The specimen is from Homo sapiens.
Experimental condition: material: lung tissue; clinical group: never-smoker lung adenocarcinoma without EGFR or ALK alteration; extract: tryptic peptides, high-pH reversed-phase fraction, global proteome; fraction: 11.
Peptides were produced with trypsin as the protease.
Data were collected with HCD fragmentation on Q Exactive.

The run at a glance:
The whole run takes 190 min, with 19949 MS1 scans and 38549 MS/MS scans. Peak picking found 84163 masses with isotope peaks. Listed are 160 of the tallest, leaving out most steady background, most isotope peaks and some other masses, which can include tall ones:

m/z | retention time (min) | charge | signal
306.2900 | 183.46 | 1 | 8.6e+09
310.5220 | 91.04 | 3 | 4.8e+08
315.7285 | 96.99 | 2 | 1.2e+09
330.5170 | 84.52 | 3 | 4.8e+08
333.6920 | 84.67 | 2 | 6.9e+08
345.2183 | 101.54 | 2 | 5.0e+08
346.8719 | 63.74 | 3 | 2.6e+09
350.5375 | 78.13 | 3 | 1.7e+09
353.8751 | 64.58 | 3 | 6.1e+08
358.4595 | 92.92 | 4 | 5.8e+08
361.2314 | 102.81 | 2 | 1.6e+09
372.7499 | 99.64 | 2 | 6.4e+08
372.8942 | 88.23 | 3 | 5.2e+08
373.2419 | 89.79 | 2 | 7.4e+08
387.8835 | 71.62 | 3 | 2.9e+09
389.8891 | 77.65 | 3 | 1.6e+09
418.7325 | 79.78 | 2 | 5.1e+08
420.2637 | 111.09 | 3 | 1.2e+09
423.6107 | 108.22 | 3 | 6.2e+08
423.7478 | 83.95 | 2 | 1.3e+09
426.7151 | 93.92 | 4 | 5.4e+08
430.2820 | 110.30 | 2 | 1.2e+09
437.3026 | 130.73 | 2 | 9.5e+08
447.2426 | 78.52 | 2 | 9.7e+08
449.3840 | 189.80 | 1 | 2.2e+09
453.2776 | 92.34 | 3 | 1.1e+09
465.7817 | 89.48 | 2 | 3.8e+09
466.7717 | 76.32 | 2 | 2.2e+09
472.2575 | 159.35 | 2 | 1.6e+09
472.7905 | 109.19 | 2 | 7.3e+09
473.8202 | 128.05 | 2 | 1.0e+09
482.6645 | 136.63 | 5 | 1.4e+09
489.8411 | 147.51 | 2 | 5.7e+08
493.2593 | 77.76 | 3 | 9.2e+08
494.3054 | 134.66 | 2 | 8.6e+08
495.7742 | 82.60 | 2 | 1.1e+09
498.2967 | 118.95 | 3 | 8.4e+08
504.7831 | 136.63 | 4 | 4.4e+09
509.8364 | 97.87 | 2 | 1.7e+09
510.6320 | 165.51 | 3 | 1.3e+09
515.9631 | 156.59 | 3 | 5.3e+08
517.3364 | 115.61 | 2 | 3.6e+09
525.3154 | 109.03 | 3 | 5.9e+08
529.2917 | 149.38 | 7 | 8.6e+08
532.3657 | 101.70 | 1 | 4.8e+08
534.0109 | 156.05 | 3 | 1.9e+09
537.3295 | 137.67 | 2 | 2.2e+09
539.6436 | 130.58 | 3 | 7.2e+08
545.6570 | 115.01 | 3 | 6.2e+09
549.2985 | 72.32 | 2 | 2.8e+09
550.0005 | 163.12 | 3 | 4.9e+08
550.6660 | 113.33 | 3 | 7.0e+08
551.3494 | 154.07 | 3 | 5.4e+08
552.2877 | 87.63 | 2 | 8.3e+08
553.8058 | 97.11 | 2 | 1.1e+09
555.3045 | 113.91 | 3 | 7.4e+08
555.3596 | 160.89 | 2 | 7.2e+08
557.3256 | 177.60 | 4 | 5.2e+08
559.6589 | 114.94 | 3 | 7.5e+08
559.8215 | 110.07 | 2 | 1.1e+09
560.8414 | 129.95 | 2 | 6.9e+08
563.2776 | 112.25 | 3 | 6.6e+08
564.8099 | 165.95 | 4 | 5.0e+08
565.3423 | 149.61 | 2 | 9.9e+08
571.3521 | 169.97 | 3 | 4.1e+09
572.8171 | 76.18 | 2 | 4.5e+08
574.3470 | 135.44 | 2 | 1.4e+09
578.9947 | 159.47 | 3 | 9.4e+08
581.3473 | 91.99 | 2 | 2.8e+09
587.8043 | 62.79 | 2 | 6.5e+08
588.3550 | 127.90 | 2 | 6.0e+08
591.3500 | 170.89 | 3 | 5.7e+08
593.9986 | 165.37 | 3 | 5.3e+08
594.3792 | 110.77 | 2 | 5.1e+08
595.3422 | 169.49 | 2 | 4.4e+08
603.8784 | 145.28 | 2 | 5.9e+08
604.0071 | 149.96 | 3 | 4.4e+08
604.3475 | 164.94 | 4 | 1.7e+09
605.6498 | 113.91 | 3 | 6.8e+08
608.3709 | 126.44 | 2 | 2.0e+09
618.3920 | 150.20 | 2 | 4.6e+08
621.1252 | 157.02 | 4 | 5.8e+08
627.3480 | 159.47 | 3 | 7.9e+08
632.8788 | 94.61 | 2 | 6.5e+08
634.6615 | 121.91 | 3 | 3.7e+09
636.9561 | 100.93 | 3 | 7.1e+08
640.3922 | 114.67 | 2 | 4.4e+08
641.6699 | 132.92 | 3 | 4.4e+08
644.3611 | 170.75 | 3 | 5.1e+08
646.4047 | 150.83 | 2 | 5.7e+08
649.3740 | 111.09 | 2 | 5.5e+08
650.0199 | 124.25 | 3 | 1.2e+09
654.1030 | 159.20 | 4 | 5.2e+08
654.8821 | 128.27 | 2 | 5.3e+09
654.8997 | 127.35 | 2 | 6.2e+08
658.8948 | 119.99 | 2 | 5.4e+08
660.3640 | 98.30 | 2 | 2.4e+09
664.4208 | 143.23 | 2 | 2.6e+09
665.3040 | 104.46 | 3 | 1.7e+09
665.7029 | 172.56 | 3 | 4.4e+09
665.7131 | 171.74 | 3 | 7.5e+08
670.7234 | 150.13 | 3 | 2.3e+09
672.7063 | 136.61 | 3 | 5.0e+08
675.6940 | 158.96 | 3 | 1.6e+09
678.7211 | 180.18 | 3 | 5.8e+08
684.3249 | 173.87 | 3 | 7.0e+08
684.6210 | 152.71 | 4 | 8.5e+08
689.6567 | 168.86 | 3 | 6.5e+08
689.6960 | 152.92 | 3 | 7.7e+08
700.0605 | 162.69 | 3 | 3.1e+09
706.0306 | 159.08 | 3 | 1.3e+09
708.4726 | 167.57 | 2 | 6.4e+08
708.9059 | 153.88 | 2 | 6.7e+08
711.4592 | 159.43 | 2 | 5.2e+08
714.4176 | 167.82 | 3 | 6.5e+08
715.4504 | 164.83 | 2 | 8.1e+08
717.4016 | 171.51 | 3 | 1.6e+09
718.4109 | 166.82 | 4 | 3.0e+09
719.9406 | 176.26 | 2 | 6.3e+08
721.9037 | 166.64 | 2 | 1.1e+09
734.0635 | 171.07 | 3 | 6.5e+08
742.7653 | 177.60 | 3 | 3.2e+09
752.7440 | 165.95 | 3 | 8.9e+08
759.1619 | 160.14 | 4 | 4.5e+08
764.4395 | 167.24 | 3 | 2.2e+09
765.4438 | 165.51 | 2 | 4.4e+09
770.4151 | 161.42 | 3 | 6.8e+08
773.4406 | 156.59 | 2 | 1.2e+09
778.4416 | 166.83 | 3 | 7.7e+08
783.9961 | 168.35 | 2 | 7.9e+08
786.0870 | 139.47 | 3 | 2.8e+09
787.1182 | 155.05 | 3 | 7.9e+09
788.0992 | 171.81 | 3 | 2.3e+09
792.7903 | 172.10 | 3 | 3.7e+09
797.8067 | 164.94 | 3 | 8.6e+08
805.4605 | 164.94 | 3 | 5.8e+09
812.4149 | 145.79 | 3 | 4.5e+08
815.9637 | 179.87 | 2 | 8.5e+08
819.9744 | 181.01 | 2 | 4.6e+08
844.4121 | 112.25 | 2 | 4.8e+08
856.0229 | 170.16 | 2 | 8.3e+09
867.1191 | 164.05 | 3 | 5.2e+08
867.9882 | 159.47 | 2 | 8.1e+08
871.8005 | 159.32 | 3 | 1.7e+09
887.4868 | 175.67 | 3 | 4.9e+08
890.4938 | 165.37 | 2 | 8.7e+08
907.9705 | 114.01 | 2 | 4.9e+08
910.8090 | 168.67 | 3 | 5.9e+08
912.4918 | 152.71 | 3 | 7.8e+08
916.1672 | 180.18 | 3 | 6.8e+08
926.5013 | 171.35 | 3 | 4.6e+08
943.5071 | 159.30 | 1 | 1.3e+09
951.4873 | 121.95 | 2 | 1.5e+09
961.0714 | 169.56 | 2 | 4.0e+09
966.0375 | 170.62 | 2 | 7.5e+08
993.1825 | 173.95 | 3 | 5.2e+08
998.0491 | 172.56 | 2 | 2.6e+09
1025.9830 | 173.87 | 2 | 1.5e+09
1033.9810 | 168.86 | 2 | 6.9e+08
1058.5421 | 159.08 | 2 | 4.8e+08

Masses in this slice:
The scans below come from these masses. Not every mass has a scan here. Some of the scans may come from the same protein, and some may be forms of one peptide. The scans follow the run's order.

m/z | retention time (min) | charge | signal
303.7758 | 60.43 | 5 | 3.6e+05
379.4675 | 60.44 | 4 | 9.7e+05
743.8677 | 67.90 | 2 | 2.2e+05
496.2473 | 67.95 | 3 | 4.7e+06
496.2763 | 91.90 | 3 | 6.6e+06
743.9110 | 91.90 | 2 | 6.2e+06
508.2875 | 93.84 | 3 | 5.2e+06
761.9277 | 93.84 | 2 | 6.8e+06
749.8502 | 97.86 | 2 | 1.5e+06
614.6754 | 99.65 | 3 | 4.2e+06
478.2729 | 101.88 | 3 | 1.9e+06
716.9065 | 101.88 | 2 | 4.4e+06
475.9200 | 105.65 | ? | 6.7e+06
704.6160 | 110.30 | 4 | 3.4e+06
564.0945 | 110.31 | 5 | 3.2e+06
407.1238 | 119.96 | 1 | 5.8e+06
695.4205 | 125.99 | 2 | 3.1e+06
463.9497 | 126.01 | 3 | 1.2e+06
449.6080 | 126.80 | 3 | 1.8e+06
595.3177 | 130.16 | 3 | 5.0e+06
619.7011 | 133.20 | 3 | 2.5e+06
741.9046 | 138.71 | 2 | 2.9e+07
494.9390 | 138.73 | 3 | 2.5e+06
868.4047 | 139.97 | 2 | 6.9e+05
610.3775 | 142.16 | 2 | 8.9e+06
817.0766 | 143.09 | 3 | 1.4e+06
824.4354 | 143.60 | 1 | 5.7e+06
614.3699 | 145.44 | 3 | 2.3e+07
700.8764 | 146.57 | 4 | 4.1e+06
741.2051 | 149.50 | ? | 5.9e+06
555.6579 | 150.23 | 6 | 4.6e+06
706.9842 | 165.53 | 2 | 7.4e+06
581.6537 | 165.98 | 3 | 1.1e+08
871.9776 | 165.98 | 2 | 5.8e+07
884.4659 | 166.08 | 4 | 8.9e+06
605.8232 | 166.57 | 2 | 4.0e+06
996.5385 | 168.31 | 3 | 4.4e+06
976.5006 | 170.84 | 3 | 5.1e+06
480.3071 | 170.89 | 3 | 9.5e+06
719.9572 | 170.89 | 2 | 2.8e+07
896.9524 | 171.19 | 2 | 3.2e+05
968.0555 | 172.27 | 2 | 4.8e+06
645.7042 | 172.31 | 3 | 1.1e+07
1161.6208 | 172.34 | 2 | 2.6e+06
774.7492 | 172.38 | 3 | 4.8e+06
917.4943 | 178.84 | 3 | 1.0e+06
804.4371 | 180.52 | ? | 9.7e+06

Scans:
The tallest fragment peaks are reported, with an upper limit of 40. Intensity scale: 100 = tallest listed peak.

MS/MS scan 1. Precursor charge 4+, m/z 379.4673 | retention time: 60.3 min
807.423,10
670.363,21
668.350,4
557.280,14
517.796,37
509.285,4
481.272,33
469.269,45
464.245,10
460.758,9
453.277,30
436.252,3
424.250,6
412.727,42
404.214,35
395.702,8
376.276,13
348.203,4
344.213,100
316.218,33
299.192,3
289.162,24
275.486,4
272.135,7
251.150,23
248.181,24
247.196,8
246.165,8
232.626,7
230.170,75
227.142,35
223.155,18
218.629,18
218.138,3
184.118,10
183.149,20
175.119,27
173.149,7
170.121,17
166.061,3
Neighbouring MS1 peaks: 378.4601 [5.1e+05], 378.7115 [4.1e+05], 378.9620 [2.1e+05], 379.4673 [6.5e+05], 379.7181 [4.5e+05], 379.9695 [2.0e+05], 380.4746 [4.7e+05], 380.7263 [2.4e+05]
Marked peaks: 175.119 (y1+); 223.155 (int LH-CO); 230.170 (whole tag); 232.626 (b2-NH3++); 251.150 (int LH); 272.135 (y2-NH3+); 275.486 (y6+++); 289.162 (y2+); 316.218 (a1+); 344.213 (b1+); 348.203 (int HPL); 404.214 (y6-NH3++); 412.727 (y6++); 453.277 (a2+); 460.758 (y7-NH3++); 464.245 (b2-NH3+); 469.269 (y7++); 481.272 (b2+); 509.285 (y8-NH3++); 517.796 (y8++); 557.280 (y4-NH3+); 670.363 (y5-NH3+); 807.423 (y6-NH3+)
Ranked matches:
#1 (+229.16)-NHPLHIRENR [99%]

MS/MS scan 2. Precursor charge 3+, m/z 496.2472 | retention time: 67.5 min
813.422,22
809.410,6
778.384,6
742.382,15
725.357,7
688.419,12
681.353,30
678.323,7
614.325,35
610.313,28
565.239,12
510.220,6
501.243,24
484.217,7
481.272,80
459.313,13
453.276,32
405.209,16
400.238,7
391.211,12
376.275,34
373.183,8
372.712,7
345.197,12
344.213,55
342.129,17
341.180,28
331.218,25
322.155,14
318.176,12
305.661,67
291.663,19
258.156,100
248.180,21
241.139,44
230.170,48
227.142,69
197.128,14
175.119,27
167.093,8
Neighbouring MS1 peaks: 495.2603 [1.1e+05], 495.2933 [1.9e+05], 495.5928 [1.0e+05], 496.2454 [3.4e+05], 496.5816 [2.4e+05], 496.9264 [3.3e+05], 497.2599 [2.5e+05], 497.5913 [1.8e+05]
Marked peaks: 175.119 (y1+); 230.170 (whole tag); 241.139 (b2++); 258.156 (y2-CH4SO+); 305.661 (b3++); 322.155 (y2+); 341.180 (b4++); 344.213 (b1+); 373.183 (y3-CH4SO+); 405.209 (b5++); 453.276 (a2+); 481.272 (b2+); 501.243 (y4-CH4SO+); 565.239 (y4+); 610.313 (b3+); 614.325 (y5-CH4SO+); 678.323 (y5+); 681.353 (b4+); 742.382 (y6-CH4SO+); 809.410 (b5+); 813.422 (y7-CH4SO+)
Ranked matches:
#1 (+229.16)-NHEAQIQDM(+15.99)R [99%]

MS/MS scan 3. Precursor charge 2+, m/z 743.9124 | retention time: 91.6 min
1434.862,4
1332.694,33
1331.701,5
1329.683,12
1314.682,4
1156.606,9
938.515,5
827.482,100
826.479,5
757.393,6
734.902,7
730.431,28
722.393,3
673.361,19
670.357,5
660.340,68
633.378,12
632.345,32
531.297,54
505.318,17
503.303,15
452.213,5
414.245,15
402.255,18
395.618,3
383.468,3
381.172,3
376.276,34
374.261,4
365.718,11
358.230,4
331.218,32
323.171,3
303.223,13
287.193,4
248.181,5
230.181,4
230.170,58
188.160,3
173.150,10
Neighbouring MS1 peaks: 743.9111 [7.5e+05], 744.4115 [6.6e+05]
Marked peaks: 230.170 (whole tag); 303.223 (a1+); 323.171 (int PPQ); 331.218 (b1+); 365.718 (y4++); 374.261 (a2+); 376.276 (y1+); 402.255 (b2+); 414.245 (y5++); 452.213 (int EPPQ); 503.303 (a3+); 505.318 (y2+); 531.297 (b3+); 632.345 (a4+); 633.378 (y3+); 660.340 (b4+); 730.431 (y4+); 734.902 (precursor-H2O++); 757.393 (b5+); 827.482 (y5+); 938.515 (y6-H2O+); 1156.606 (y8+)
Ranked matches:
#1 (+229.16)-TAEEPPQEK(+229.16) [99%]

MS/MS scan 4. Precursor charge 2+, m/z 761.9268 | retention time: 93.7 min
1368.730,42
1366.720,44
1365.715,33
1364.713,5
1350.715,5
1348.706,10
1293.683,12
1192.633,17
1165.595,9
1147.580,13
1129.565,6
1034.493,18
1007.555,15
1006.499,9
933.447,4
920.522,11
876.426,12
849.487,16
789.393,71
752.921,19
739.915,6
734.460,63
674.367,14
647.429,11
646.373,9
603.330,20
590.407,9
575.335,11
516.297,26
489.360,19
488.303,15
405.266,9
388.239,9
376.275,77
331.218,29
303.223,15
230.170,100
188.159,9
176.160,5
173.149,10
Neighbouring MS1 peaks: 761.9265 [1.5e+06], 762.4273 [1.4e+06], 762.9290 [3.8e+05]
Marked peaks: 230.170 (whole tag); 303.223 (a1+); 331.218 (b1+); 376.275 (y1+); 388.239 (b2+); 488.303 (a3+); 489.360 (y2+); 516.297 (b3+); 575.335 (a4+); 590.407 (y3+); 603.330 (b4+); 646.373 (a5+); 647.429 (y4+); 674.367 (b5+); 734.460 (y5+); 752.921 (precursor-H2O++); 789.393 (b6+); 849.487 (y6+); 876.426 (b7+); 920.522 (y7+); 933.447 (b8+); 1006.499 (a9+); 1007.555 (y8+); 1034.493 (b9+); 1129.565 (b10-H2O+); 1147.580 (b10+); 1192.633 (y10+)
Ranked matches:
#1 (+229.16)-TGQSADSGTIK(+229.16) [99%]

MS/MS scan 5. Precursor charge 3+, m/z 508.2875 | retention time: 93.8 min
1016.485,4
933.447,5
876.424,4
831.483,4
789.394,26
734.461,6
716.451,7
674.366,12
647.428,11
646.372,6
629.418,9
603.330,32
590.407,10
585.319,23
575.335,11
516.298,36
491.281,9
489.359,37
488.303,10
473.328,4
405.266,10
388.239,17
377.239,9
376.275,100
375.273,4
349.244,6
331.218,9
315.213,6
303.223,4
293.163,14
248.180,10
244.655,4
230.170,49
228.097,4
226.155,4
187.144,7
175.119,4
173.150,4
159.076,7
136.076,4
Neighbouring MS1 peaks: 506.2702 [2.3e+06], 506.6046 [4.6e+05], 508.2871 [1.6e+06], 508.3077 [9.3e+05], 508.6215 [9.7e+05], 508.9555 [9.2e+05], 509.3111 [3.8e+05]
Same neutral mass as scan 4, at another charge and at about the same time. Recurring here: scan 4's b6+, b7+, b8+, y1+, y2+, y3+, y4+ and y5+.
Marked peaks: 159.076 (int SA); 230.170 (whole tag); 303.223 (a1+); 315.213 (y4-H2O++); 331.218 (b1+); 376.275 (y1+); 388.239 (b2+); 488.303 (a3+); 489.359 (y2+); 516.298 (b3+); 575.335 (a4+); 585.319 (b4-H2O+); 590.407 (y3+); 603.330 (b4+); 629.418 (y4-H2O+); 646.372 (a5+); 647.428 (y4+); 674.366 (b5+); 716.451 (y5-H2O+); 734.461 (y5+); 789.394 (b6+); 831.483 (y6-H2O+); 876.424 (b7+); 933.447 (b8+); 1016.485 (b9-H2O+)
Ranked matches:
#1 (+229.16)-TGQSADSGTIK(+229.16) [99%]

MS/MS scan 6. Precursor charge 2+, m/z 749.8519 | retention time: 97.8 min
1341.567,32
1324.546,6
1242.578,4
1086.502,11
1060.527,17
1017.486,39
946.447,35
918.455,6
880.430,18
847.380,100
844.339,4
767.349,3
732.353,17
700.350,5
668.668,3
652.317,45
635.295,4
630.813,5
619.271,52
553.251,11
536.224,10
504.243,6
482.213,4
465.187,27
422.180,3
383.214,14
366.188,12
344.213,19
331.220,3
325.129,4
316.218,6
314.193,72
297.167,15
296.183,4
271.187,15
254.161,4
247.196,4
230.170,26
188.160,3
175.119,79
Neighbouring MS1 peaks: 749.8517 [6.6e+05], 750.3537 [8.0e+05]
Marked peaks: 175.119 (y1+); 230.170 (whole tag); 314.193 (y2-NH3+); 316.218 (a1+); 331.220 (y2+); 344.213 (b1+); 465.187 (y3-NH3+); 482.213 (y3+); 504.243 (b2+); 536.224 (y4-NH3+); 553.251 (y4+); 619.271 (b3+); 635.295 (y5-NH3+); 652.317 (y5+); 732.353 (b4+); 767.349 (y6+); 847.380 (b5+); 880.430 (y7+); 918.455 (a6+); 946.447 (b6+); 1017.486 (b7+)
Ranked matches:
#1 (+229.16)-NC(+57.02)DLDVAC(+47.98)RR [90%]

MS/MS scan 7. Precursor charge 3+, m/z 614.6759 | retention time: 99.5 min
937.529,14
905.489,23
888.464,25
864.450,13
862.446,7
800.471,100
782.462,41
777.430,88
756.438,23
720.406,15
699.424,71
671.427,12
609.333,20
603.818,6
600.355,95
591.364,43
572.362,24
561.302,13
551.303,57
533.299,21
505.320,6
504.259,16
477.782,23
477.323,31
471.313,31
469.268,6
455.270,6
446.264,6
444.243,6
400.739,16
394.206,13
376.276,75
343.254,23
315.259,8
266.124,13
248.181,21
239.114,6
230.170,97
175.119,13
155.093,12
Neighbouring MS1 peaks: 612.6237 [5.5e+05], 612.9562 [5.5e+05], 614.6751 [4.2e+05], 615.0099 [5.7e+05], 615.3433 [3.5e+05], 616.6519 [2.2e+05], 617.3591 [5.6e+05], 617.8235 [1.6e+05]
Marked peaks: 230.170 (whole tag); 239.114 (int TH); 266.124 (int HQ); 315.259 (a1+); 343.254 (b1+); 376.276 (y1+); 444.243 (y6-H2O++); 469.268 (b6++); 471.313 (b2+); 477.323 (y2+); 533.299 (b7++); 572.362 (a3+); 591.364 (y3+); 600.355 (b3+); 671.427 (a4+); 699.424 (b4+); 720.406 (y4+); 777.430 (y5+); 782.462 (b5-H2O+); 800.471 (b5+); 888.464 (y6-NH3+); 905.489 (y6+); 937.529 (b6+)
Ranked matches:
#1 (+229.16)-LQEVTHQGENTK(+229.16) [99%]

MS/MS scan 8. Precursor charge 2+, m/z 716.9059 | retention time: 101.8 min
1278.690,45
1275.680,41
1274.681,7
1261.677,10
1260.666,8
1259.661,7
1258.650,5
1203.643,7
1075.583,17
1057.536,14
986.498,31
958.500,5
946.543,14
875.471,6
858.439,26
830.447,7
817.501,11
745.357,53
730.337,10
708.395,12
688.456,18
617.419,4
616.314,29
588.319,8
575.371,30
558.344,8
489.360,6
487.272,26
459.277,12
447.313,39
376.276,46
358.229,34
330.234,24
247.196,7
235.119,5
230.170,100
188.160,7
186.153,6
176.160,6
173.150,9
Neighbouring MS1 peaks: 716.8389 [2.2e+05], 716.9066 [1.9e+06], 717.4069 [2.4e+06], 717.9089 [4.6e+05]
Marked peaks: 230.170 (whole tag); 330.234 (a1+); 358.229 (b1+); 376.276 (y1+); 447.313 (y2+); 459.277 (a2+); 487.272 (b2+); 558.344 (y3-NH3+); 575.371 (y3+); 588.319 (a3+); 616.314 (b3+); 688.456 (y4+); 708.395 (precursor-NH3++); 745.357 (b4+); 817.501 (y5+); 830.447 (a5+); 858.439 (b5+); 946.543 (y6+); 958.500 (a6+); 986.498 (b6+); 1057.536 (b7+); 1075.583 (y7+)
Ranked matches:
#1 (+229.16)-QEEELQAK(+229.16) [99%]

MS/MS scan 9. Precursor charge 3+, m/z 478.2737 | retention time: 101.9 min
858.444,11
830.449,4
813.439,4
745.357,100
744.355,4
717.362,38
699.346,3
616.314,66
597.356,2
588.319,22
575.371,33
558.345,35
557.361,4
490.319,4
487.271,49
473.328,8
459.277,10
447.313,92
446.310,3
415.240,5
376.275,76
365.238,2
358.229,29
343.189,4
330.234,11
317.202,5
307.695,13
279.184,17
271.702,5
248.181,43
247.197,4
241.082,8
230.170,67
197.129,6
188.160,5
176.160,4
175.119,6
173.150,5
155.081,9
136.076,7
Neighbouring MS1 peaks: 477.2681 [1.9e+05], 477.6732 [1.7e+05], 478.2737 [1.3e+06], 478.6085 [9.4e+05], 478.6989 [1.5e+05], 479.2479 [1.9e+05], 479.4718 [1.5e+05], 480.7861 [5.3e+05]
Same neutral mass as scan 8, at another charge and at about the same time. Shared peaks include scan 8's b1+, b2+, b3+, b4+, b5+, y1+, y2+ and y3+.
Marked peaks: 230.170 (whole tag); 330.234 (a1+); 358.229 (b1+); 376.275 (y1+); 447.313 (y2+); 459.277 (a2+); 487.271 (b2+); 557.361 (y3-H2O+); 558.345 (y3-NH3+); 575.371 (y3+); 588.319 (a3+); 616.314 (b3+); 717.362 (a4+); 745.357 (b4+); 830.449 (a5+); 858.444 (b5+)
Ranked matches:
#1 (+229.16)-QEEELQAK(+229.16) [99%]

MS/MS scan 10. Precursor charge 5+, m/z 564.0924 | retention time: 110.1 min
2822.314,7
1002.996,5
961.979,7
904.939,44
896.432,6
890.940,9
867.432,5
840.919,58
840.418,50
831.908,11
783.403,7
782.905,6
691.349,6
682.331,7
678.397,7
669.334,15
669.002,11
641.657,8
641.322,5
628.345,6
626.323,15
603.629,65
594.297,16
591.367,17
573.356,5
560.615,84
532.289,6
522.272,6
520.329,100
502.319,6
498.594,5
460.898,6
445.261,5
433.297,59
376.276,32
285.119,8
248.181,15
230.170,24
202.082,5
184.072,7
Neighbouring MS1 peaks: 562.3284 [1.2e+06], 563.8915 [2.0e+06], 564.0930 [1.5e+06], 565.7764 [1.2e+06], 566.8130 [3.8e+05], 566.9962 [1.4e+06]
Marked peaks: 184.072 (int NS-H2O); 202.082 (int NS); 230.170 (whole tag); 376.276 (y1+); 433.297 (y2+); 460.898 (b9+++); 498.594 (b10+++); 502.319 (y3-H2O+); 520.329 (y3+); 522.272 (b11+++); 560.615 (b12+++); 573.356 (y4-H2O+); 591.367 (y4+); 603.629 (b13+++); 626.323 (b8++); 641.322 (b14+++); 641.657 (b14+++ isotope); 678.397 (y5+); 682.331 (b9-NH3++); 782.905 (b11++); 783.403 (b11++ isotope); 831.908 (b12-NH3++); 840.418 (b12++); 840.919 (b12++ isotope); 896.432 (b13-NH3++); 904.939 (b13++); 1002.996 (b15-H2O++)
Ranked matches:
#1 (+229.16)-RHAEQERDELADEITNSASGK(+229.16) picked at isotope +2 [99%]

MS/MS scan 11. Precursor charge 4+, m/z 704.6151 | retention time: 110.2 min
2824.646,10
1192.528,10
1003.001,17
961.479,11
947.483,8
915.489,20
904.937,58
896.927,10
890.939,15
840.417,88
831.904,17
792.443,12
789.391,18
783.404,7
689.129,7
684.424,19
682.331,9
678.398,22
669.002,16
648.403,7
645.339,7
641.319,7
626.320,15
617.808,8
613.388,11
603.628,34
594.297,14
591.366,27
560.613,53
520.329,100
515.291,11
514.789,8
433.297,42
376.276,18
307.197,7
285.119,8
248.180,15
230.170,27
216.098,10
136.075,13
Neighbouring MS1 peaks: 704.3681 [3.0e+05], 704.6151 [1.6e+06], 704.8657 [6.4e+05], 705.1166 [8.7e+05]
Marked peaks: 216.098 (int TN); 230.170 (whole tag); 376.276 (y1+); 433.297 (y2+); 520.329 (y3+); 560.613 (b12+++); 591.366 (y4+); 603.628 (b13+++); 617.808 (b8-NH3++); 626.320 (b8++); 641.319 (b14+++); 678.398 (y5+); 682.331 (b9-NH3++); 792.443 (y6+); 831.904 (b12-NH3++); 840.417 (b12++); 904.937 (b13++); 961.479 (b14++); 1003.001 (b15-H2O++)
Ranked matches:
#1 (+229.16)-RHAEQERDELADEITNSASGK(+229.16) picked at isotope +1 [99%]

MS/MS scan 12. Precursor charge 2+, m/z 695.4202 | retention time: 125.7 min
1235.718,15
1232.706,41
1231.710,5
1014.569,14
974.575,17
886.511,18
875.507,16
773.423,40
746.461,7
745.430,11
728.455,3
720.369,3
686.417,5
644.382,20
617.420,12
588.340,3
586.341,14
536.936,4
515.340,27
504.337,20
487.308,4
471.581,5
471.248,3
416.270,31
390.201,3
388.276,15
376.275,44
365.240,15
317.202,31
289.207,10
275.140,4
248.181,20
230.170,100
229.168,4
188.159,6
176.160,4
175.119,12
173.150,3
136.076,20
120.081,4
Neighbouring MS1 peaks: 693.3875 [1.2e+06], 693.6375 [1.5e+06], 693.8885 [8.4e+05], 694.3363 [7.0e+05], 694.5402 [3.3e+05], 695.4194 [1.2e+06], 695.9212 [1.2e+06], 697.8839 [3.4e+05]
Marked peaks: 230.170 (whole tag); 289.207 (a1+); 317.202 (b1+); 376.275 (y1+); 388.276 (a2+); 416.270 (b2+); 471.248 (int VEEI); 487.308 (y2-NH3+); 504.337 (y2+); 515.340 (b3+); 617.420 (y3+); 644.382 (b4+); 686.417 (precursor-H2O++); 728.455 (y4-H2O+); 745.430 (a5+); 746.461 (y4+); 773.423 (b5+); 875.507 (y5+); 886.511 (b6+); 974.575 (y6+); 1014.569 (b7+)
Ranked matches:
#1 (+229.16)-SVVEEIQK(+229.16) [99%]

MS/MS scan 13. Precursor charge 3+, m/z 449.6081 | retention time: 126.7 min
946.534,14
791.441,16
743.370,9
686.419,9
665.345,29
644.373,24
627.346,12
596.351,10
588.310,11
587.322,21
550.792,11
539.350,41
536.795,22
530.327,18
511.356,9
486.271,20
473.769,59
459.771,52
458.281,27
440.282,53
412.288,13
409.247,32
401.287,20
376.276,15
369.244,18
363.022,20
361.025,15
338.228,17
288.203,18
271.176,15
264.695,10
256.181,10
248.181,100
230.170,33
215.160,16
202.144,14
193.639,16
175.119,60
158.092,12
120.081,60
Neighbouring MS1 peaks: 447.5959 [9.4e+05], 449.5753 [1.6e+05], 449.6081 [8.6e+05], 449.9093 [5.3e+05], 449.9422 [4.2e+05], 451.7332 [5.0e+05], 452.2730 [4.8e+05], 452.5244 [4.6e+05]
Marked peaks: 120.081 (imm F); 158.092 (y1-NH3+); 175.119 (y1+); 193.639 (b1++); 230.170 (whole tag); 271.176 (y2-NH3+); 288.203 (y2+); 401.287 (y3+); 409.247 (b5++); 440.282 (b2-NH3+); 473.769 (b6++); 530.327 (y4+); 539.350 (b3-NH3+); 627.346 (y5-NH3+); 644.373 (y5+); 686.419 (b4-NH3+); 791.441 (y6+); 946.534 (b6+)
Ranked matches:
#1 (+229.16)-RAVFNEILR [99%]

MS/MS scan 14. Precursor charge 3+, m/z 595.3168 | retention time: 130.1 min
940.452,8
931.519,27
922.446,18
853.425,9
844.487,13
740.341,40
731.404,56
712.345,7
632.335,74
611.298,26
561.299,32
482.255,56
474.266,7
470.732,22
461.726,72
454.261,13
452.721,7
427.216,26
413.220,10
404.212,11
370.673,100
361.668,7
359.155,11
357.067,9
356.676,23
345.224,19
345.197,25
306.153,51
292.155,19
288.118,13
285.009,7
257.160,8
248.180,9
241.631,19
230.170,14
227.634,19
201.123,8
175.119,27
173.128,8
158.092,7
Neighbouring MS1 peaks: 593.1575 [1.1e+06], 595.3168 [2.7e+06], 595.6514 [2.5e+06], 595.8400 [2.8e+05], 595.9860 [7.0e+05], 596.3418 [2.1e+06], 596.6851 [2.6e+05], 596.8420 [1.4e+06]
Marked peaks: 158.092 (y1-NH3+); 173.128 (int LS-CO); 175.119 (y1+); 201.123 (int LS); 230.170 (whole tag); 241.631 (b2++); 257.160 (y2-NH3+); 288.118 (int ASE); 306.153 (b3++); 345.197 (b1+); 345.224 (y3+); 359.155 (int ASEA); 361.668 (b4-H2O++); 370.673 (b4++); 427.216 (b5++); 454.261 (a2+); 461.726 (b6-H2O++); 470.732 (b6++); 474.266 (y4+); 482.255 (b2+); 561.299 (y5+); 611.298 (b3+); 632.335 (y6+); 712.345 (a4+); 731.404 (y7+); 740.341 (b4+); 844.487 (y8+); 853.425 (b5+); 922.446 (b6-H2O+); 931.519 (y9+); 940.452 (b6+)
Ranked matches:
#1 (+229.16)-DHEELSLVASEAVR [99%]

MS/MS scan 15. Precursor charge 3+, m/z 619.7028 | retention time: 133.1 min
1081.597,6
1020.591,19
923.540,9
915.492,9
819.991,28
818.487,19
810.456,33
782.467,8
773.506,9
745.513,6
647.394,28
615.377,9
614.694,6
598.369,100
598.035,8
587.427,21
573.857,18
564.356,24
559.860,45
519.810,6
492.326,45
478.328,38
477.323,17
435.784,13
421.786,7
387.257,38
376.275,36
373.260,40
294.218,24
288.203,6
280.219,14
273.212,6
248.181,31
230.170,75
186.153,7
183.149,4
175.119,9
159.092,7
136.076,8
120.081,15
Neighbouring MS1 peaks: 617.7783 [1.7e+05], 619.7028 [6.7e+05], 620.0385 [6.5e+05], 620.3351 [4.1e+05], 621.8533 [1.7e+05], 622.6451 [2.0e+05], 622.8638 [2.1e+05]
Marked peaks: 136.076 (imm Y); 159.092 (imm W); 230.170 (whole tag); 294.218 (b1++); 376.275 (y1+); 387.257 (b2++); 435.784 (b3++); 477.323 (y2+); 492.326 (b4++); 564.356 (y3+); 573.857 (b5++); 587.427 (b1+); 598.369 (precursor-CH4SO+++); 647.394 (y4-CH4SO+); 745.513 (a2+); 773.506 (b2+); 810.456 (y5-CH4SO+); 923.540 (y6-CH4SO+); 1020.591 (y7-CH4SO+)
Ranked matches:
#1 (+229.16)-K(+229.16)WPLYM(+15.99)STK(+229.16) [99%]

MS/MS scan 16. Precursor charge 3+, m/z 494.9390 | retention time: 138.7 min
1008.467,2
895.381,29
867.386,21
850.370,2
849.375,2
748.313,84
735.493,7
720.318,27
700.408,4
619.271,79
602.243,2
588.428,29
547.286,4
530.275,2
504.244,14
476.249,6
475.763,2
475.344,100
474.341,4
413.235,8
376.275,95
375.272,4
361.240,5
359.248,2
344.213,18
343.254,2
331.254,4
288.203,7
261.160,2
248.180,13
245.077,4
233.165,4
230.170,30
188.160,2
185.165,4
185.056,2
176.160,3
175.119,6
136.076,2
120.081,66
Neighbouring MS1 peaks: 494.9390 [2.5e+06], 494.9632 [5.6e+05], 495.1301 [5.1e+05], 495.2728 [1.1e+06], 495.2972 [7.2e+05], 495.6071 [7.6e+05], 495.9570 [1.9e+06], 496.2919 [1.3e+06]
Marked peaks: 120.081 (imm F); 230.170 (whole tag); 233.165 (int FL-CO); 245.077 (int DE); 261.160 (int FL); 344.213 (b1+); 359.248 (y1-NH3+); 376.275 (y1+); 475.344 (y2+); 476.249 (a2+); 504.244 (b2+); 588.428 (y3+); 602.243 (b3-NH3+); 619.271 (b3+); 720.318 (a4+); 735.493 (y4+); 748.313 (b4+); 867.386 (a5+); 895.381 (b5+); 1008.467 (b6+)
Ranked matches:
#1 (+229.16)-NC(+57.02)DEFLVK(+229.16) [99%]

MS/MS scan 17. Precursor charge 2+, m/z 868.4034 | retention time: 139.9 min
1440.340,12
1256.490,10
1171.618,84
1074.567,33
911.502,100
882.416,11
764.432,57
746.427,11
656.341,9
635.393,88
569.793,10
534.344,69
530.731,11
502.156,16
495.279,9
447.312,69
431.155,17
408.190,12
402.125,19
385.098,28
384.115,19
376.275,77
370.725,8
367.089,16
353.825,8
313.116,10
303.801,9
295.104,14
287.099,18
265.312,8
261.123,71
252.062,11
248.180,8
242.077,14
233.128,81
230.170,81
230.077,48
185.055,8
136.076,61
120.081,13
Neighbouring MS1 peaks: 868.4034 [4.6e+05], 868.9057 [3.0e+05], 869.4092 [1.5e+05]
Marked peaks: 120.081 (imm F); 136.076 (imm Y); 230.077 (b2+); 230.170 (whole tag); 233.128 (int YP-CO); 261.123 (int YP); 287.099 (b3+); 376.275 (y1+); 384.115 (b4-H2O+); 385.098 (b4-NH3+); 402.125 (b4+); 408.190 (int PYF); 447.312 (y2+); 534.344 (y3+); 635.393 (y4+); 746.427 (y5-H2O+); 764.432 (y5+); 911.502 (y6+); 1074.567 (y7+); 1171.618 (y8+)
Ranked matches:
#1 DNGDYPYFETSAK(+229.16) [99%]

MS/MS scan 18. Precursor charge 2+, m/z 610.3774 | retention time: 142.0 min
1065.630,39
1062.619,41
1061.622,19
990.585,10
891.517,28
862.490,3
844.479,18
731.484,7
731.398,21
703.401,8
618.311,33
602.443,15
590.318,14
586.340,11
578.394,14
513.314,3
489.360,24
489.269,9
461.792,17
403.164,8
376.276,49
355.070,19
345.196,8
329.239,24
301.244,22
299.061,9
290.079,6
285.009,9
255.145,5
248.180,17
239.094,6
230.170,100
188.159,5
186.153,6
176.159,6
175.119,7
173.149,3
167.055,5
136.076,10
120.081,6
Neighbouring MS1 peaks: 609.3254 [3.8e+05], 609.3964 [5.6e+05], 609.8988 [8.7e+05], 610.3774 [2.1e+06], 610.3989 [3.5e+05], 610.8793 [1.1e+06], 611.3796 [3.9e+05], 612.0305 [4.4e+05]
Marked peaks: 230.170 (whole tag); 376.276 (y1+); 489.269 (b3+); 489.360 (y2+); 590.318 (a4+); 602.443 (y3+); 618.311 (b4+); 703.401 (a5+); 731.398 (b5+); 731.484 (y4+); 844.479 (b6+)
Ranked matches:
#1 (+229.16)-MAGELIK(+229.16) [85%]
#2 anything else [15%]

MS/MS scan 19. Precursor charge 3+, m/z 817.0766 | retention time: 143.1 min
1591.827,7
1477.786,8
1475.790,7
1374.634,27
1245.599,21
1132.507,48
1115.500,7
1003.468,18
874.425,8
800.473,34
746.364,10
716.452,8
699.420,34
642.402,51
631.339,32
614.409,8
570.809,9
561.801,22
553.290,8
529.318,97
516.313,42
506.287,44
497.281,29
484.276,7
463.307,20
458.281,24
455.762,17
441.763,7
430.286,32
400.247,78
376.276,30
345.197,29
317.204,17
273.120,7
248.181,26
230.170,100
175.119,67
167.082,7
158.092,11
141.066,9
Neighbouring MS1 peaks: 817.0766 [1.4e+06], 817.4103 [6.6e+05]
Marked peaks: 158.092 (y1-NH3+); 175.119 (y1+); 230.170 (whole tag); 273.120 (y2-NH3+); 317.204 (a1+); 345.197 (b1+); 430.286 (a2+); 458.281 (b2+); 516.313 (y4+); 529.318 (b3+); 614.409 (a4+); 631.339 (y5+); 642.402 (b4+); 699.420 (b5+); 746.364 (y6+); 874.425 (y7+); 1003.468 (y8+); 1132.507 (y9+); 1245.599 (y10+); 1374.634 (y11+)
Ranked matches:
#1 (+229.16)-DIALGM(+15.99)QTEIEEQDDILDR [90%]

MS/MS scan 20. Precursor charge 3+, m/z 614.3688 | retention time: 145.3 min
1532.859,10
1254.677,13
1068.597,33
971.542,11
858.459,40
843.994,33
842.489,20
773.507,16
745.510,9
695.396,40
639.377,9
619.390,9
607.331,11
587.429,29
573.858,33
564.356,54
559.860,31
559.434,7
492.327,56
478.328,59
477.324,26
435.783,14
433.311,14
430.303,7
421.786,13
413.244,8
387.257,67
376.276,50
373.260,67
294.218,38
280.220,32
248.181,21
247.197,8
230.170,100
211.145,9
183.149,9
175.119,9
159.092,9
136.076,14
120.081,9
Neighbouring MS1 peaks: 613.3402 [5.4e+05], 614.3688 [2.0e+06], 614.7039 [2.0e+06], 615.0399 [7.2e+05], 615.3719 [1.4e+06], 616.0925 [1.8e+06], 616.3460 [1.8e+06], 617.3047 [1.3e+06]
Compared with scan 15, this peptide measures about 16.00 Da lighter. Recurring here: that scan's b2+, b2++, b3++, b4++, b5++, y1+, y2+ and y3+.
Marked peaks: 136.076 (imm Y); 159.092 (imm W); 183.149 (int PL-CO); 211.145 (int PL); 230.170 (whole tag); 294.218 (b1++); 376.276 (y1+); 387.257 (b2++); 435.783 (b3++); 477.324 (y2+); 492.327 (b4++); 559.434 (a1+); 564.356 (y3+); 573.858 (b5++); 587.429 (b1+); 639.377 (b6++); 695.396 (y4+); 745.510 (a2+); 773.507 (b2+); 858.459 (y5+); 971.542 (y6+); 1068.597 (y7+); 1254.677 (y8+)
Ranked matches:
#1 (+229.16)-K(+229.16)WPLYMSTK(+229.16) [99%]

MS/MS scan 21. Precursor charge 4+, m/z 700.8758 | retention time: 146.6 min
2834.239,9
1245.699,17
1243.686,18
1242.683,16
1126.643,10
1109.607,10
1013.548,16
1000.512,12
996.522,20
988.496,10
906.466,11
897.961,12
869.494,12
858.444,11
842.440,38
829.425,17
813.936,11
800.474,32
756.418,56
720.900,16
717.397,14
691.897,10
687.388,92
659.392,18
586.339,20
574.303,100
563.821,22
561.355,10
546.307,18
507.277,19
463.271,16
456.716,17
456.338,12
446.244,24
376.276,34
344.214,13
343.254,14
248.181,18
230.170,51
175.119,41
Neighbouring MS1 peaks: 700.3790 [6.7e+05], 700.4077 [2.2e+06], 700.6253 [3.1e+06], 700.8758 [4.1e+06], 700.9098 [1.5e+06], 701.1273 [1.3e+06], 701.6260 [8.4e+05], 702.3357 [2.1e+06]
Marked peaks: 175.119 (y1+); 230.170 (whole tag); 446.244 (b2+); 507.277 (y9++); 546.307 (a3+); 563.821 (y10++); 574.303 (b3+); 659.392 (a4+); 687.388 (b4+); 720.900 (y13++); 756.418 (y14++); 800.474 (b5+); 813.936 (y15++); 842.440 (y16++); 869.494 (b6-H2O+); 897.961 (y17-NH3++); 906.466 (y17++); 996.522 (y9-NH3+); 1000.512 (y19++); 1013.548 (y9+); 1109.607 (y10-NH3+); 1126.643 (y10+)
Ranked matches:
#1 (+229.16)-SEQLLSTQGDASQVIGPLTEGQRR picked at isotope +1 [99%]

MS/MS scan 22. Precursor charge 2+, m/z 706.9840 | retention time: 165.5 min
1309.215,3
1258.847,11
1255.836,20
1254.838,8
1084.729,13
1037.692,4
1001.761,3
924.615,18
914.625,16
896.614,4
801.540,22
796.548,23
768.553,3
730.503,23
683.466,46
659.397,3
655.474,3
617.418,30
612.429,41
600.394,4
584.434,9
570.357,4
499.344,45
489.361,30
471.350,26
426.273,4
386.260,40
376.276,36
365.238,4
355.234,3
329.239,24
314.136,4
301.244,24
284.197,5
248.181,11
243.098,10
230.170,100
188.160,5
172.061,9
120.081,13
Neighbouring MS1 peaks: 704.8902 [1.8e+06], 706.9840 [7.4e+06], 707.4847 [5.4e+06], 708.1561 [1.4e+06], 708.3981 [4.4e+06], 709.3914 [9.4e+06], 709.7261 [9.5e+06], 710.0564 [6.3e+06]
Marked peaks: 230.170 (whole tag); 284.197 (int GIL); 301.244 (a1+); 329.239 (b1+); 355.234 (int IQL); 376.276 (y1+); 386.260 (b2+); 426.273 (int LAIQ); 471.350 (a3+); 489.361 (y2+); 499.344 (b3+); 584.434 (a4+); 600.394 (y3-NH3+); 612.429 (b4+); 617.418 (y3+); 655.474 (a5+); 683.466 (b5+); 730.503 (y4+); 768.553 (a6+); 796.548 (b6+); 801.540 (y5+); 896.614 (a7+); 914.625 (y6+); 924.615 (b7+); 1037.692 (b8+); 1084.729 (y8+)
Ranked matches:
#1 (+229.16)-VGILAIQLK(+229.16) [99%]

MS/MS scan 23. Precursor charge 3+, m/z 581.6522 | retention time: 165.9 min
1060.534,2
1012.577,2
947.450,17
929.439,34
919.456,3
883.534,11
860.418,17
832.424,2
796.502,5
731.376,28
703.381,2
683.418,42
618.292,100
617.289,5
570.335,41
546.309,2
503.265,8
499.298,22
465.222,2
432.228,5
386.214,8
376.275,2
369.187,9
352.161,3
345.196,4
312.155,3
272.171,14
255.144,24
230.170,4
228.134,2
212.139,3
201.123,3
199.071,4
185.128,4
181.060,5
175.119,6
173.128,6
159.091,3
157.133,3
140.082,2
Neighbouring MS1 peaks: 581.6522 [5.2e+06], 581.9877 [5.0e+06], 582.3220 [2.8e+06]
Marked peaks: 157.133 (int LA-CO); 173.128 (int SI-CO); 175.119 (y1+); 185.128 (int LA); 201.123 (int SI); 228.134 (int LN); 230.170 (whole tag); 255.144 (y2-NH3+); 272.171 (y2+); 345.196 (b1+); 369.187 (y3-NH3+); 386.214 (y3+); 432.228 (b2+); 499.298 (y4+); 503.265 (b3+); 570.335 (y5+); 618.292 (b4+); 683.418 (y6+); 703.381 (a5+); 731.376 (b5+); 796.502 (y7+); 832.424 (a6+); 860.418 (b6+); 883.534 (y8+); 919.456 (a7+); 929.439 (b7-H2O+); 947.450 (b7+); 1012.577 (y9+); 1060.534 (b8+)
Ranked matches:
#1 (+229.16)-DSADIESILALNPR [99%]

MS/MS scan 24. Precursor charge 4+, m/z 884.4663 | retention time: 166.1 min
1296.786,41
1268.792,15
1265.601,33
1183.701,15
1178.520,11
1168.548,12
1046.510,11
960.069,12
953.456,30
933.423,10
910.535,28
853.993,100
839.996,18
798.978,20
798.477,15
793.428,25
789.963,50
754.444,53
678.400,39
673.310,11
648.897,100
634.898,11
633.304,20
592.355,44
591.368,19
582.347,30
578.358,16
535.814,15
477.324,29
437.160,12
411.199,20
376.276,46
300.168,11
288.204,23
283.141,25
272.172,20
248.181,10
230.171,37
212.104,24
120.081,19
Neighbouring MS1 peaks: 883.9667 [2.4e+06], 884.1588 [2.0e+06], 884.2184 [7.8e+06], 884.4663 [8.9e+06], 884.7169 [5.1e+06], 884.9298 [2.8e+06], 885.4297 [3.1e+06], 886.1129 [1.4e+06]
Marked peaks: 120.081 (imm F); 212.104 (int PN); 230.171 (whole tag); 283.141 (int PNA); 376.276 (y1+); 411.199 (int PNAQ); 477.324 (y2+); 535.814 (b7++); 591.368 (y3+); 592.355 (b8++); 633.304 (y9++); 648.897 (b9++); 678.400 (y4+); 754.444 (b11++); 789.963 (b12++); 793.428 (y5+); 853.993 (b13++); 910.535 (b14++); 953.456 (y6+); 960.069 (b15++); 1168.548 (y8+); 1183.701 (b8+); 1265.601 (y9+); 1268.792 (a9+); 1296.786 (b9+)
Ranked matches:
#1 (+229.16)-NISRLEQILPNAQLVFSDPSQC(+57.02)DSNTK(+229.16) picked at isotope +2 [99%]

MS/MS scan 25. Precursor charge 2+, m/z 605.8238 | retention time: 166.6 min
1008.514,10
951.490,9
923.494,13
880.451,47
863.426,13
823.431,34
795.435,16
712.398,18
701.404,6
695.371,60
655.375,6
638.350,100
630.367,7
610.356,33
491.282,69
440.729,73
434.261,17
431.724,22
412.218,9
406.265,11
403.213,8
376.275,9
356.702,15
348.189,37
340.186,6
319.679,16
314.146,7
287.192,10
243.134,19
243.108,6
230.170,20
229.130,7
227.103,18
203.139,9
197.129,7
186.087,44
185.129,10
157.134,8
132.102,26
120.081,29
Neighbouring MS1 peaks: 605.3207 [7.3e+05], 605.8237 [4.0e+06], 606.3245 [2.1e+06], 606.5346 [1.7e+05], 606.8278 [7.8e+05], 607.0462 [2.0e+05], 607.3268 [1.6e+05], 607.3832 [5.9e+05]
Marked peaks: 120.081 (imm F); 132.102 (y1+); 185.129 (y2-H2O+); 186.087 (int GQ); 203.139 (y2+); 230.170 (whole tag); 243.108 (int GQG); 287.192 (b1+); 314.146 (int GQGA); 406.265 (a2+); 434.261 (b2+); 491.282 (b3+); 610.356 (a4+); 638.350 (b4+); 695.371 (b5+); 795.435 (a6+); 823.431 (b6+); 863.426 (b7-NH3+); 880.451 (b7+); 923.494 (a8+); 951.490 (b8+); 1008.514 (b9+)
Ranked matches:
#1 (+229.16)-GFGFGQGAGAL [99%]

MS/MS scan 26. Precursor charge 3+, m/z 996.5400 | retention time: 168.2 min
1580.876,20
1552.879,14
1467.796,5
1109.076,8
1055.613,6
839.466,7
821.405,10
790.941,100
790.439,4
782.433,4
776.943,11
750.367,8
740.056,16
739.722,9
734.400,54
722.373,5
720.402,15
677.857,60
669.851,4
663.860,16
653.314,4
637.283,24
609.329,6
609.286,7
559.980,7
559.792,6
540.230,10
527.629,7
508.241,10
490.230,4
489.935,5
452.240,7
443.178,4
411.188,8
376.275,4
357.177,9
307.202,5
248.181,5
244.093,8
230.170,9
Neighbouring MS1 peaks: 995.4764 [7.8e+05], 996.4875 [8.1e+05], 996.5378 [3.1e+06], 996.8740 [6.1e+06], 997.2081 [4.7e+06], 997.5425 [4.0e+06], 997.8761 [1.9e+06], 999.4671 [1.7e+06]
Marked peaks: 230.170 (whole tag); 244.093 (int NE); 357.177 (int LNE); 411.188 (int PPSE); 443.178 (int PSEE); 508.241 (int PPPSE); 540.230 (int PPSEE); 559.792 (b8++); 609.329 (b9++); 637.283 (int PPPSEE); 653.314 (int PPSEEL); 677.857 (b10++); 734.400 (b11++); 782.433 (b12-NH3++); 790.941 (b12++); 839.466 (b13++); 1109.076 (b18++); 1467.796 (b11+); 1552.879 (a12+); 1580.876 (b12+)
Ranked matches:
#1 (+229.16)-SGNTFRPEVHLLPPPSEELALNELV [90%]

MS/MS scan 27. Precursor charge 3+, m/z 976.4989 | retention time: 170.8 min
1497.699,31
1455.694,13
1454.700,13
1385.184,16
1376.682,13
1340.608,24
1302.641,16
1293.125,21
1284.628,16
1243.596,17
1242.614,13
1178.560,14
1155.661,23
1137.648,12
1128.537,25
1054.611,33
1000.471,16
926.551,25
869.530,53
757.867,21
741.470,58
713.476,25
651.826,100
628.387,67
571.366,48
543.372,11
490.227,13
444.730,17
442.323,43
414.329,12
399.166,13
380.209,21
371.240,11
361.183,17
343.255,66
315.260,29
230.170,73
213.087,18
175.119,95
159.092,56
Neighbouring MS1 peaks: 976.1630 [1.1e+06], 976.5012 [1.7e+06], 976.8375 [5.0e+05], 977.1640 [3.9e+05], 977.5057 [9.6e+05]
Marked peaks: 159.092 (imm W); 175.119 (y1+); 213.087 (int PD); 230.170 (whole tag); 315.260 (a1+); 343.255 (b1+); 361.183 (y3+); 380.209 (y6++); 399.166 (int PDW); 414.329 (a2+); 442.323 (b2+); 444.730 (y7++); 490.227 (y4+); 543.372 (a3+); 571.366 (b3+); 628.387 (b4+); 651.826 (y10++); 713.476 (a5+); 741.470 (b5+); 757.867 (y12++); 869.530 (b6+); 926.551 (b7+); 1000.471 (y8-NH3+); 1054.611 (b8+); 1137.648 (b9-H2O+); 1155.661 (b9+); 1178.560 (y20++); 1284.628 (y10-H2O+); 1302.641 (y10+); 1376.682 (b22++); 1497.699 (y12-NH3+)
Ranked matches:
#1 (+229.16)-LVEGLQGQTWAPDWVEELREADR picked at isotope +1 [99%]

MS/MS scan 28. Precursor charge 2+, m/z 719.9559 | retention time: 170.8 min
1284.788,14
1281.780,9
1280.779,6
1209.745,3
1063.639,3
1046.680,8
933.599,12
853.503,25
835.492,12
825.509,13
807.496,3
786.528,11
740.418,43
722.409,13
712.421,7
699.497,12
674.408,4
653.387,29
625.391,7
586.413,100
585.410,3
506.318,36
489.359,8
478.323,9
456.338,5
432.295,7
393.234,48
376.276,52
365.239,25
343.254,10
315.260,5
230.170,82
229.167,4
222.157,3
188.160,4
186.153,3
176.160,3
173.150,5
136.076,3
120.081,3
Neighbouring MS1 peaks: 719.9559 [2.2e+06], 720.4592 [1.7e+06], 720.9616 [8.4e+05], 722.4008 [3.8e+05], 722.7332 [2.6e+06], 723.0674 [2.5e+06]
Marked peaks: 120.081 (imm F); 136.076 (imm Y); 230.170 (whole tag); 365.239 (a1+); 376.276 (y1+); 393.234 (b1+); 478.323 (a2+); 489.359 (y2+); 506.318 (b2+); 586.413 (y3+); 625.391 (a3+); 653.387 (b3+); 699.497 (y4+); 712.421 (a4+); 722.409 (b4-H2O+); 740.418 (b4+); 786.528 (y5+); 825.509 (a5+); 835.492 (b5-H2O+); 853.503 (b5+); 933.599 (y6+); 1046.680 (y7+); 1063.639 (b7+)
Ranked matches:
#1 (+229.16)-YLFSLPIK(+229.16) [99%]

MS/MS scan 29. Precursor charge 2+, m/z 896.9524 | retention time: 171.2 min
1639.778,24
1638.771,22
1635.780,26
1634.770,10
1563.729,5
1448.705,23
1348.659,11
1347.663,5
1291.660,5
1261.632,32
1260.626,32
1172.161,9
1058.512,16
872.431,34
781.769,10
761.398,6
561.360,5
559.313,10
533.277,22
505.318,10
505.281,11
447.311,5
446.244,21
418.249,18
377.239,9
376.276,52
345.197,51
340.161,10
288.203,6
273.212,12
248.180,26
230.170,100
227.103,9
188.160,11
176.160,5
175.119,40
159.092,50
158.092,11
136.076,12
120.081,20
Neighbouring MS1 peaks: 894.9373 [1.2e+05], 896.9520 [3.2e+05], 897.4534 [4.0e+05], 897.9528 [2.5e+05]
Marked peaks: 120.081 (imm F); 158.092 (y1-NH3+); 159.092 (imm W); 175.119 (y1+); 230.170 (whole tag); 288.203 (y2+); 340.161 (int PGGQ); 345.197 (b1+); 418.249 (a2+); 446.244 (b2+); 505.281 (a3+); 533.277 (b3+); 872.431 (b7+); 1058.512 (b8+); 1260.626 (y10+); 1261.632 (y10+ isotope); 1347.663 (y11+); 1448.705 (y12+)
Ranked matches:
#1 (+229.16)-DTSPGGQWWNFLR [99%]

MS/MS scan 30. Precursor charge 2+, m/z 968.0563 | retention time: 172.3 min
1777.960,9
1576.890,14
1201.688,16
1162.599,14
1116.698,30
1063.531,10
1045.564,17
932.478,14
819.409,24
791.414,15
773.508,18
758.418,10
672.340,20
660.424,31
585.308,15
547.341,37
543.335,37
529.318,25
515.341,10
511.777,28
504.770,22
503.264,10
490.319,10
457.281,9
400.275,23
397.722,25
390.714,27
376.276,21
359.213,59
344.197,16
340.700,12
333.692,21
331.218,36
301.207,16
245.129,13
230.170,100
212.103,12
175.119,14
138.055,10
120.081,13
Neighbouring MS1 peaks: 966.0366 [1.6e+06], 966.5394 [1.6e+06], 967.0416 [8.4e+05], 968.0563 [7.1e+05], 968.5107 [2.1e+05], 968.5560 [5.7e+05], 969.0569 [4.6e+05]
Marked peaks: 120.081 (imm F); 230.170 (whole tag); 245.129 (int FP); 331.218 (a1+); 344.197 (int PFV); 359.213 (b1+); 376.276 (y1+); 457.281 (int PFVI); 490.319 (y2+); 547.341 (y3+); 585.308 (b3+); 660.424 (y4+); 672.340 (b4+); 773.508 (y5+); 791.414 (a5+); 819.409 (b5+); 1063.531 (b7+); 1116.698 (y8+); 1162.599 (b8+); 1576.890 (y12+)
Ranked matches:
#1 (+229.16)-EPESFPFVILGNK(+229.16) [99%]

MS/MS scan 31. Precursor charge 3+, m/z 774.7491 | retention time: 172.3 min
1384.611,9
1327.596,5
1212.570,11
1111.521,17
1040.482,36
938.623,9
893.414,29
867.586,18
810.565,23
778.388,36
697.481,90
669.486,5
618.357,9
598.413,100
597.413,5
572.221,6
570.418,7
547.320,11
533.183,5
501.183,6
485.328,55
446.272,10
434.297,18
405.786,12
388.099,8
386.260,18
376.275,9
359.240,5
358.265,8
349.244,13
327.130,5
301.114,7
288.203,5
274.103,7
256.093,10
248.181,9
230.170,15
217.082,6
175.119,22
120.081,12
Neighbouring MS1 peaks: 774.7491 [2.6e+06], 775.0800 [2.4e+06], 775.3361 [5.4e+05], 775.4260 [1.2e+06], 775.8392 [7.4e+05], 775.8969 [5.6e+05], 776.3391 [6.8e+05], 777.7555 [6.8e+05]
Marked peaks: 120.081 (imm F); 175.119 (y1+); 217.082 (int DT); 230.170 (whole tag); 256.093 (int GDT-H2O); 274.103 (int GDT); 288.203 (y2+); 301.114 (int GAGD); 358.265 (a2+); 359.240 (y3+); 386.260 (b2+); 446.272 (y4+); 485.328 (b3+); 547.320 (y5+); 570.418 (a4+); 598.413 (b4+); 618.357 (y6+); 669.486 (a5+); 697.481 (b5+); 778.388 (y7+); 810.565 (b6+); 867.586 (b7+); 893.414 (y8+); 938.623 (b8+); 1040.482 (y9+); 1111.521 (y10+); 1212.570 (y11+); 1327.596 (y12+); 1384.611 (y13+)
Ranked matches:
#1 (+229.16)-GVVIVLGAGDTAFDC(+57.02)ATSALR [99%]

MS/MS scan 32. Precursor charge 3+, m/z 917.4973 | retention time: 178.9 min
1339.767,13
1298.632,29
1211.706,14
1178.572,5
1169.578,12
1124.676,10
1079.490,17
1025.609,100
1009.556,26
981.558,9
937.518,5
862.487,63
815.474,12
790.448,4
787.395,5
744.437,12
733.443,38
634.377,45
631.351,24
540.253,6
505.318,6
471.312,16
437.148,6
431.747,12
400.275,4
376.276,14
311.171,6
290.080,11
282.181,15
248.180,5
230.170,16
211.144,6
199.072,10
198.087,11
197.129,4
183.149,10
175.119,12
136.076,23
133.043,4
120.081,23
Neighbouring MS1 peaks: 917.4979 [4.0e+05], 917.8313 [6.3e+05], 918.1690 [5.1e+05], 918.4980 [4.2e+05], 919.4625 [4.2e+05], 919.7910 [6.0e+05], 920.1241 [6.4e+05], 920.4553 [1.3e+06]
Marked peaks: 120.081 (imm F); 133.043 (imm C(cam)); 136.076 (imm Y); 175.119 (y1+); 183.149 (int PL-CO); 197.129 (int VP); 211.144 (int PL); 230.170 (whole tag); 282.181 (int PLA); 290.080 (int C(+57.02)E); 400.275 (b2+); 437.148 (int EFC(+57.02)); 471.312 (b3+); 631.351 (y6+); 634.377 (b4+); 733.443 (b5+); 744.437 (y7+); 815.474 (y8+); 862.487 (b6+); 981.558 (a7+); 1009.556 (b7+); 1025.609 (y10+); 1124.676 (y11+); 1169.578 (b8+); 1211.706 (y12+); 1298.632 (b9+); 1339.767 (y13+)
Ranked matches:
#1 (+229.16)-GIAYVEFC(+57.02)EIQSVPLAIGLTGQR [99%]

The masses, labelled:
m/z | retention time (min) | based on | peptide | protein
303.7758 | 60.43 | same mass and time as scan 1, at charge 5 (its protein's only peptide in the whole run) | (+229.16)-NHPLHIRENR | ILVBL (rests on one peptide)
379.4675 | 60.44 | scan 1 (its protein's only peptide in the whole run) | (+229.16)-NHPLHIRENR | ILVBL (rests on one peptide)
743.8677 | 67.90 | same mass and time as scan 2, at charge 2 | (+229.16)-NHEAQIQDM(+15.99)R | MYH10
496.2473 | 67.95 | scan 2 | (+229.16)-NHEAQIQDM(+15.99)R | MYH10
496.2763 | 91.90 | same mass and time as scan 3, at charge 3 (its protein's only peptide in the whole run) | (+229.16)-TAEEPPQEK(+229.16) | HTATSF1 (rests on one peptide)
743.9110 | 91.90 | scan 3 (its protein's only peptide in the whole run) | (+229.16)-TAEEPPQEK(+229.16) | HTATSF1 (rests on one peptide)
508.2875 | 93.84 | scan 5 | (+229.16)-TGQSADSGTIK(+229.16) | GOPC
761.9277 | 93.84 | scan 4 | (+229.16)-TGQSADSGTIK(+229.16) | GOPC
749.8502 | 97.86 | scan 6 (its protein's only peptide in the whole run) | (+229.16)-NC(+57.02)DLDVAC(+47.98)RR | ALDH3A1 (rests on one peptide)
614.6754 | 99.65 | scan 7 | (+229.16)-LQEVTHQGENTK(+229.16) | VPS8
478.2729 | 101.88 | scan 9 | (+229.16)-QEEELQAK(+229.16) | MYH10
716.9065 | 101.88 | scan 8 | (+229.16)-QEEELQAK(+229.16) | MYH10
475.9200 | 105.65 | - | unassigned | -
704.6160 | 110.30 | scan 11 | (+229.16)-RHAEQERDELADEITNSASGK(+229.16) picked at isotope +1 | MYH10
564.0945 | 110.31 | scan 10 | (+229.16)-RHAEQERDELADEITNSASGK(+229.16) picked at isotope +2 | MYH10
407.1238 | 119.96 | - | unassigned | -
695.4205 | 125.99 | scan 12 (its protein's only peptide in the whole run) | (+229.16)-SVVEEIQK(+229.16) | FGD4 (rests on one peptide)
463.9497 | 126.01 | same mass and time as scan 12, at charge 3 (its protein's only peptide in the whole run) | (+229.16)-SVVEEIQK(+229.16) | FGD4 (rests on one peptide)
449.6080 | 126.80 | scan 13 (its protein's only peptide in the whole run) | (+229.16)-RAVFNEILR | HS1BP3 (rests on one peptide)
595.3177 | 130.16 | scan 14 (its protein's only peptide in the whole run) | (+229.16)-DHEELSLVASEAVR | CPB2 (rests on one peptide)
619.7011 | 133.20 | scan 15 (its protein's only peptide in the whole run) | (+229.16)-K(+229.16)WPLYM(+15.99)STK(+229.16) | IDH2 (rests on one peptide)
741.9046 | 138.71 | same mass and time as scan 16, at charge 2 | (+229.16)-NC(+57.02)DEFLVK(+229.16) | ACO1
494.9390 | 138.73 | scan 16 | (+229.16)-NC(+57.02)DEFLVK(+229.16) | ACO1
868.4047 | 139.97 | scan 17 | DNGDYPYFETSAK(+229.16) | RAB9A
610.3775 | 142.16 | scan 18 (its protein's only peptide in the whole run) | (+229.16)-MAGELIK(+229.16) | DDX53 (rests on one peptide)
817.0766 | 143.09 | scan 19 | (+229.16)-DIALGM(+15.99)QTEIEEQDDILDR | SNAP29
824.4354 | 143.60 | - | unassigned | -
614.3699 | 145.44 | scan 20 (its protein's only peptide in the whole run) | (+229.16)-K(+229.16)WPLYMSTK(+229.16) | IDH2 (rests on one peptide)
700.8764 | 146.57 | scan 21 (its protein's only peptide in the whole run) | (+229.16)-SEQLLSTQGDASQVIGPLTEGQRR picked at isotope +1 | COG5 (rests on one peptide)
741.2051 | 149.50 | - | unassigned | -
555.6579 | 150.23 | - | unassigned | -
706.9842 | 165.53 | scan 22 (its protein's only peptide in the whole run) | (+229.16)-VGILAIQLK(+229.16) | TRAPPC11 (rests on one peptide)
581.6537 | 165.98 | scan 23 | (+229.16)-DSADIESILALNPR | DPYD
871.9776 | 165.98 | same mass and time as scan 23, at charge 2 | (+229.16)-DSADIESILALNPR | DPYD
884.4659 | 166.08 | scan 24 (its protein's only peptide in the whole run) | (+229.16)-NISRLEQILPNAQLVFSDPSQC(+57.02)DSNTK(+229.16) picked at isotope +2 | FCHO2 (rests on one peptide)
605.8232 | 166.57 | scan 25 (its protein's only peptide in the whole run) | (+229.16)-GFGFGQGAGAL | CSRP1 (rests on one peptide)
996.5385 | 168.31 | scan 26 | (+229.16)-SGNTFRPEVHLLPPPSEELALNELV | Immunoglobulin alpha-2 heavy chain (P0DOX2) (or a close relative)
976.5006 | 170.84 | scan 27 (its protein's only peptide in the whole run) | (+229.16)-LVEGLQGQTWAPDWVEELREADR picked at isotope +1 | ILVBL (rests on one peptide)
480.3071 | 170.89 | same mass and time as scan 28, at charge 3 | (+229.16)-YLFSLPIK(+229.16) | RPS2
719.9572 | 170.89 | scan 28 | (+229.16)-YLFSLPIK(+229.16) | RPS2
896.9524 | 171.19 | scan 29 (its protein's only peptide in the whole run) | (+229.16)-DTSPGGQWWNFLR | EPHA1 (rests on one peptide)
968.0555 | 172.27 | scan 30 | (+229.16)-EPESFPFVILGNK(+229.16) | RAB9A
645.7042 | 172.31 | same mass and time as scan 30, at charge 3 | (+229.16)-EPESFPFVILGNK(+229.16) | RAB9A
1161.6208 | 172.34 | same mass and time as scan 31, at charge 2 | (+229.16)-GVVIVLGAGDTAFDC(+57.02)ATSALR | DPYD
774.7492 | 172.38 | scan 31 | (+229.16)-GVVIVLGAGDTAFDC(+57.02)ATSALR | DPYD
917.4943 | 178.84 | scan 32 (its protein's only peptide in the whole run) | (+229.16)-GIAYVEFC(+57.02)EIQSVPLAIGLTGQR | RBM23 (rests on one peptide)
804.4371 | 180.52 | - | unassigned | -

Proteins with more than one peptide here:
- Scans 1 and 27: 2 peptides of 2-hydroxyacyl-CoA lyase 2 (ILVBL, A1L0T0). These scans cover residues 328-337 and 405-427 of its 632 residues.
- Scans 2, 8, 9, 10 and 11: 3 peptides of Myosin-10 (MYH10, P35580). These scans cover residues 850-857, 1189-1198 and 1704-1724 of its 1976 residues.
- Scans 17 and 30: 2 peptides of Ras-related protein Rab-9A (RAB9A, P51151). These scans cover residues 113-125 and 144-156 of its 201 residues.
- Scans 23 and 31: 2 peptides of Dihydropyrimidine dehydrogenase [NADP(+)] (DPYD, Q12882). These scans cover residues 8-21 and 333-353 of its 1025 residues.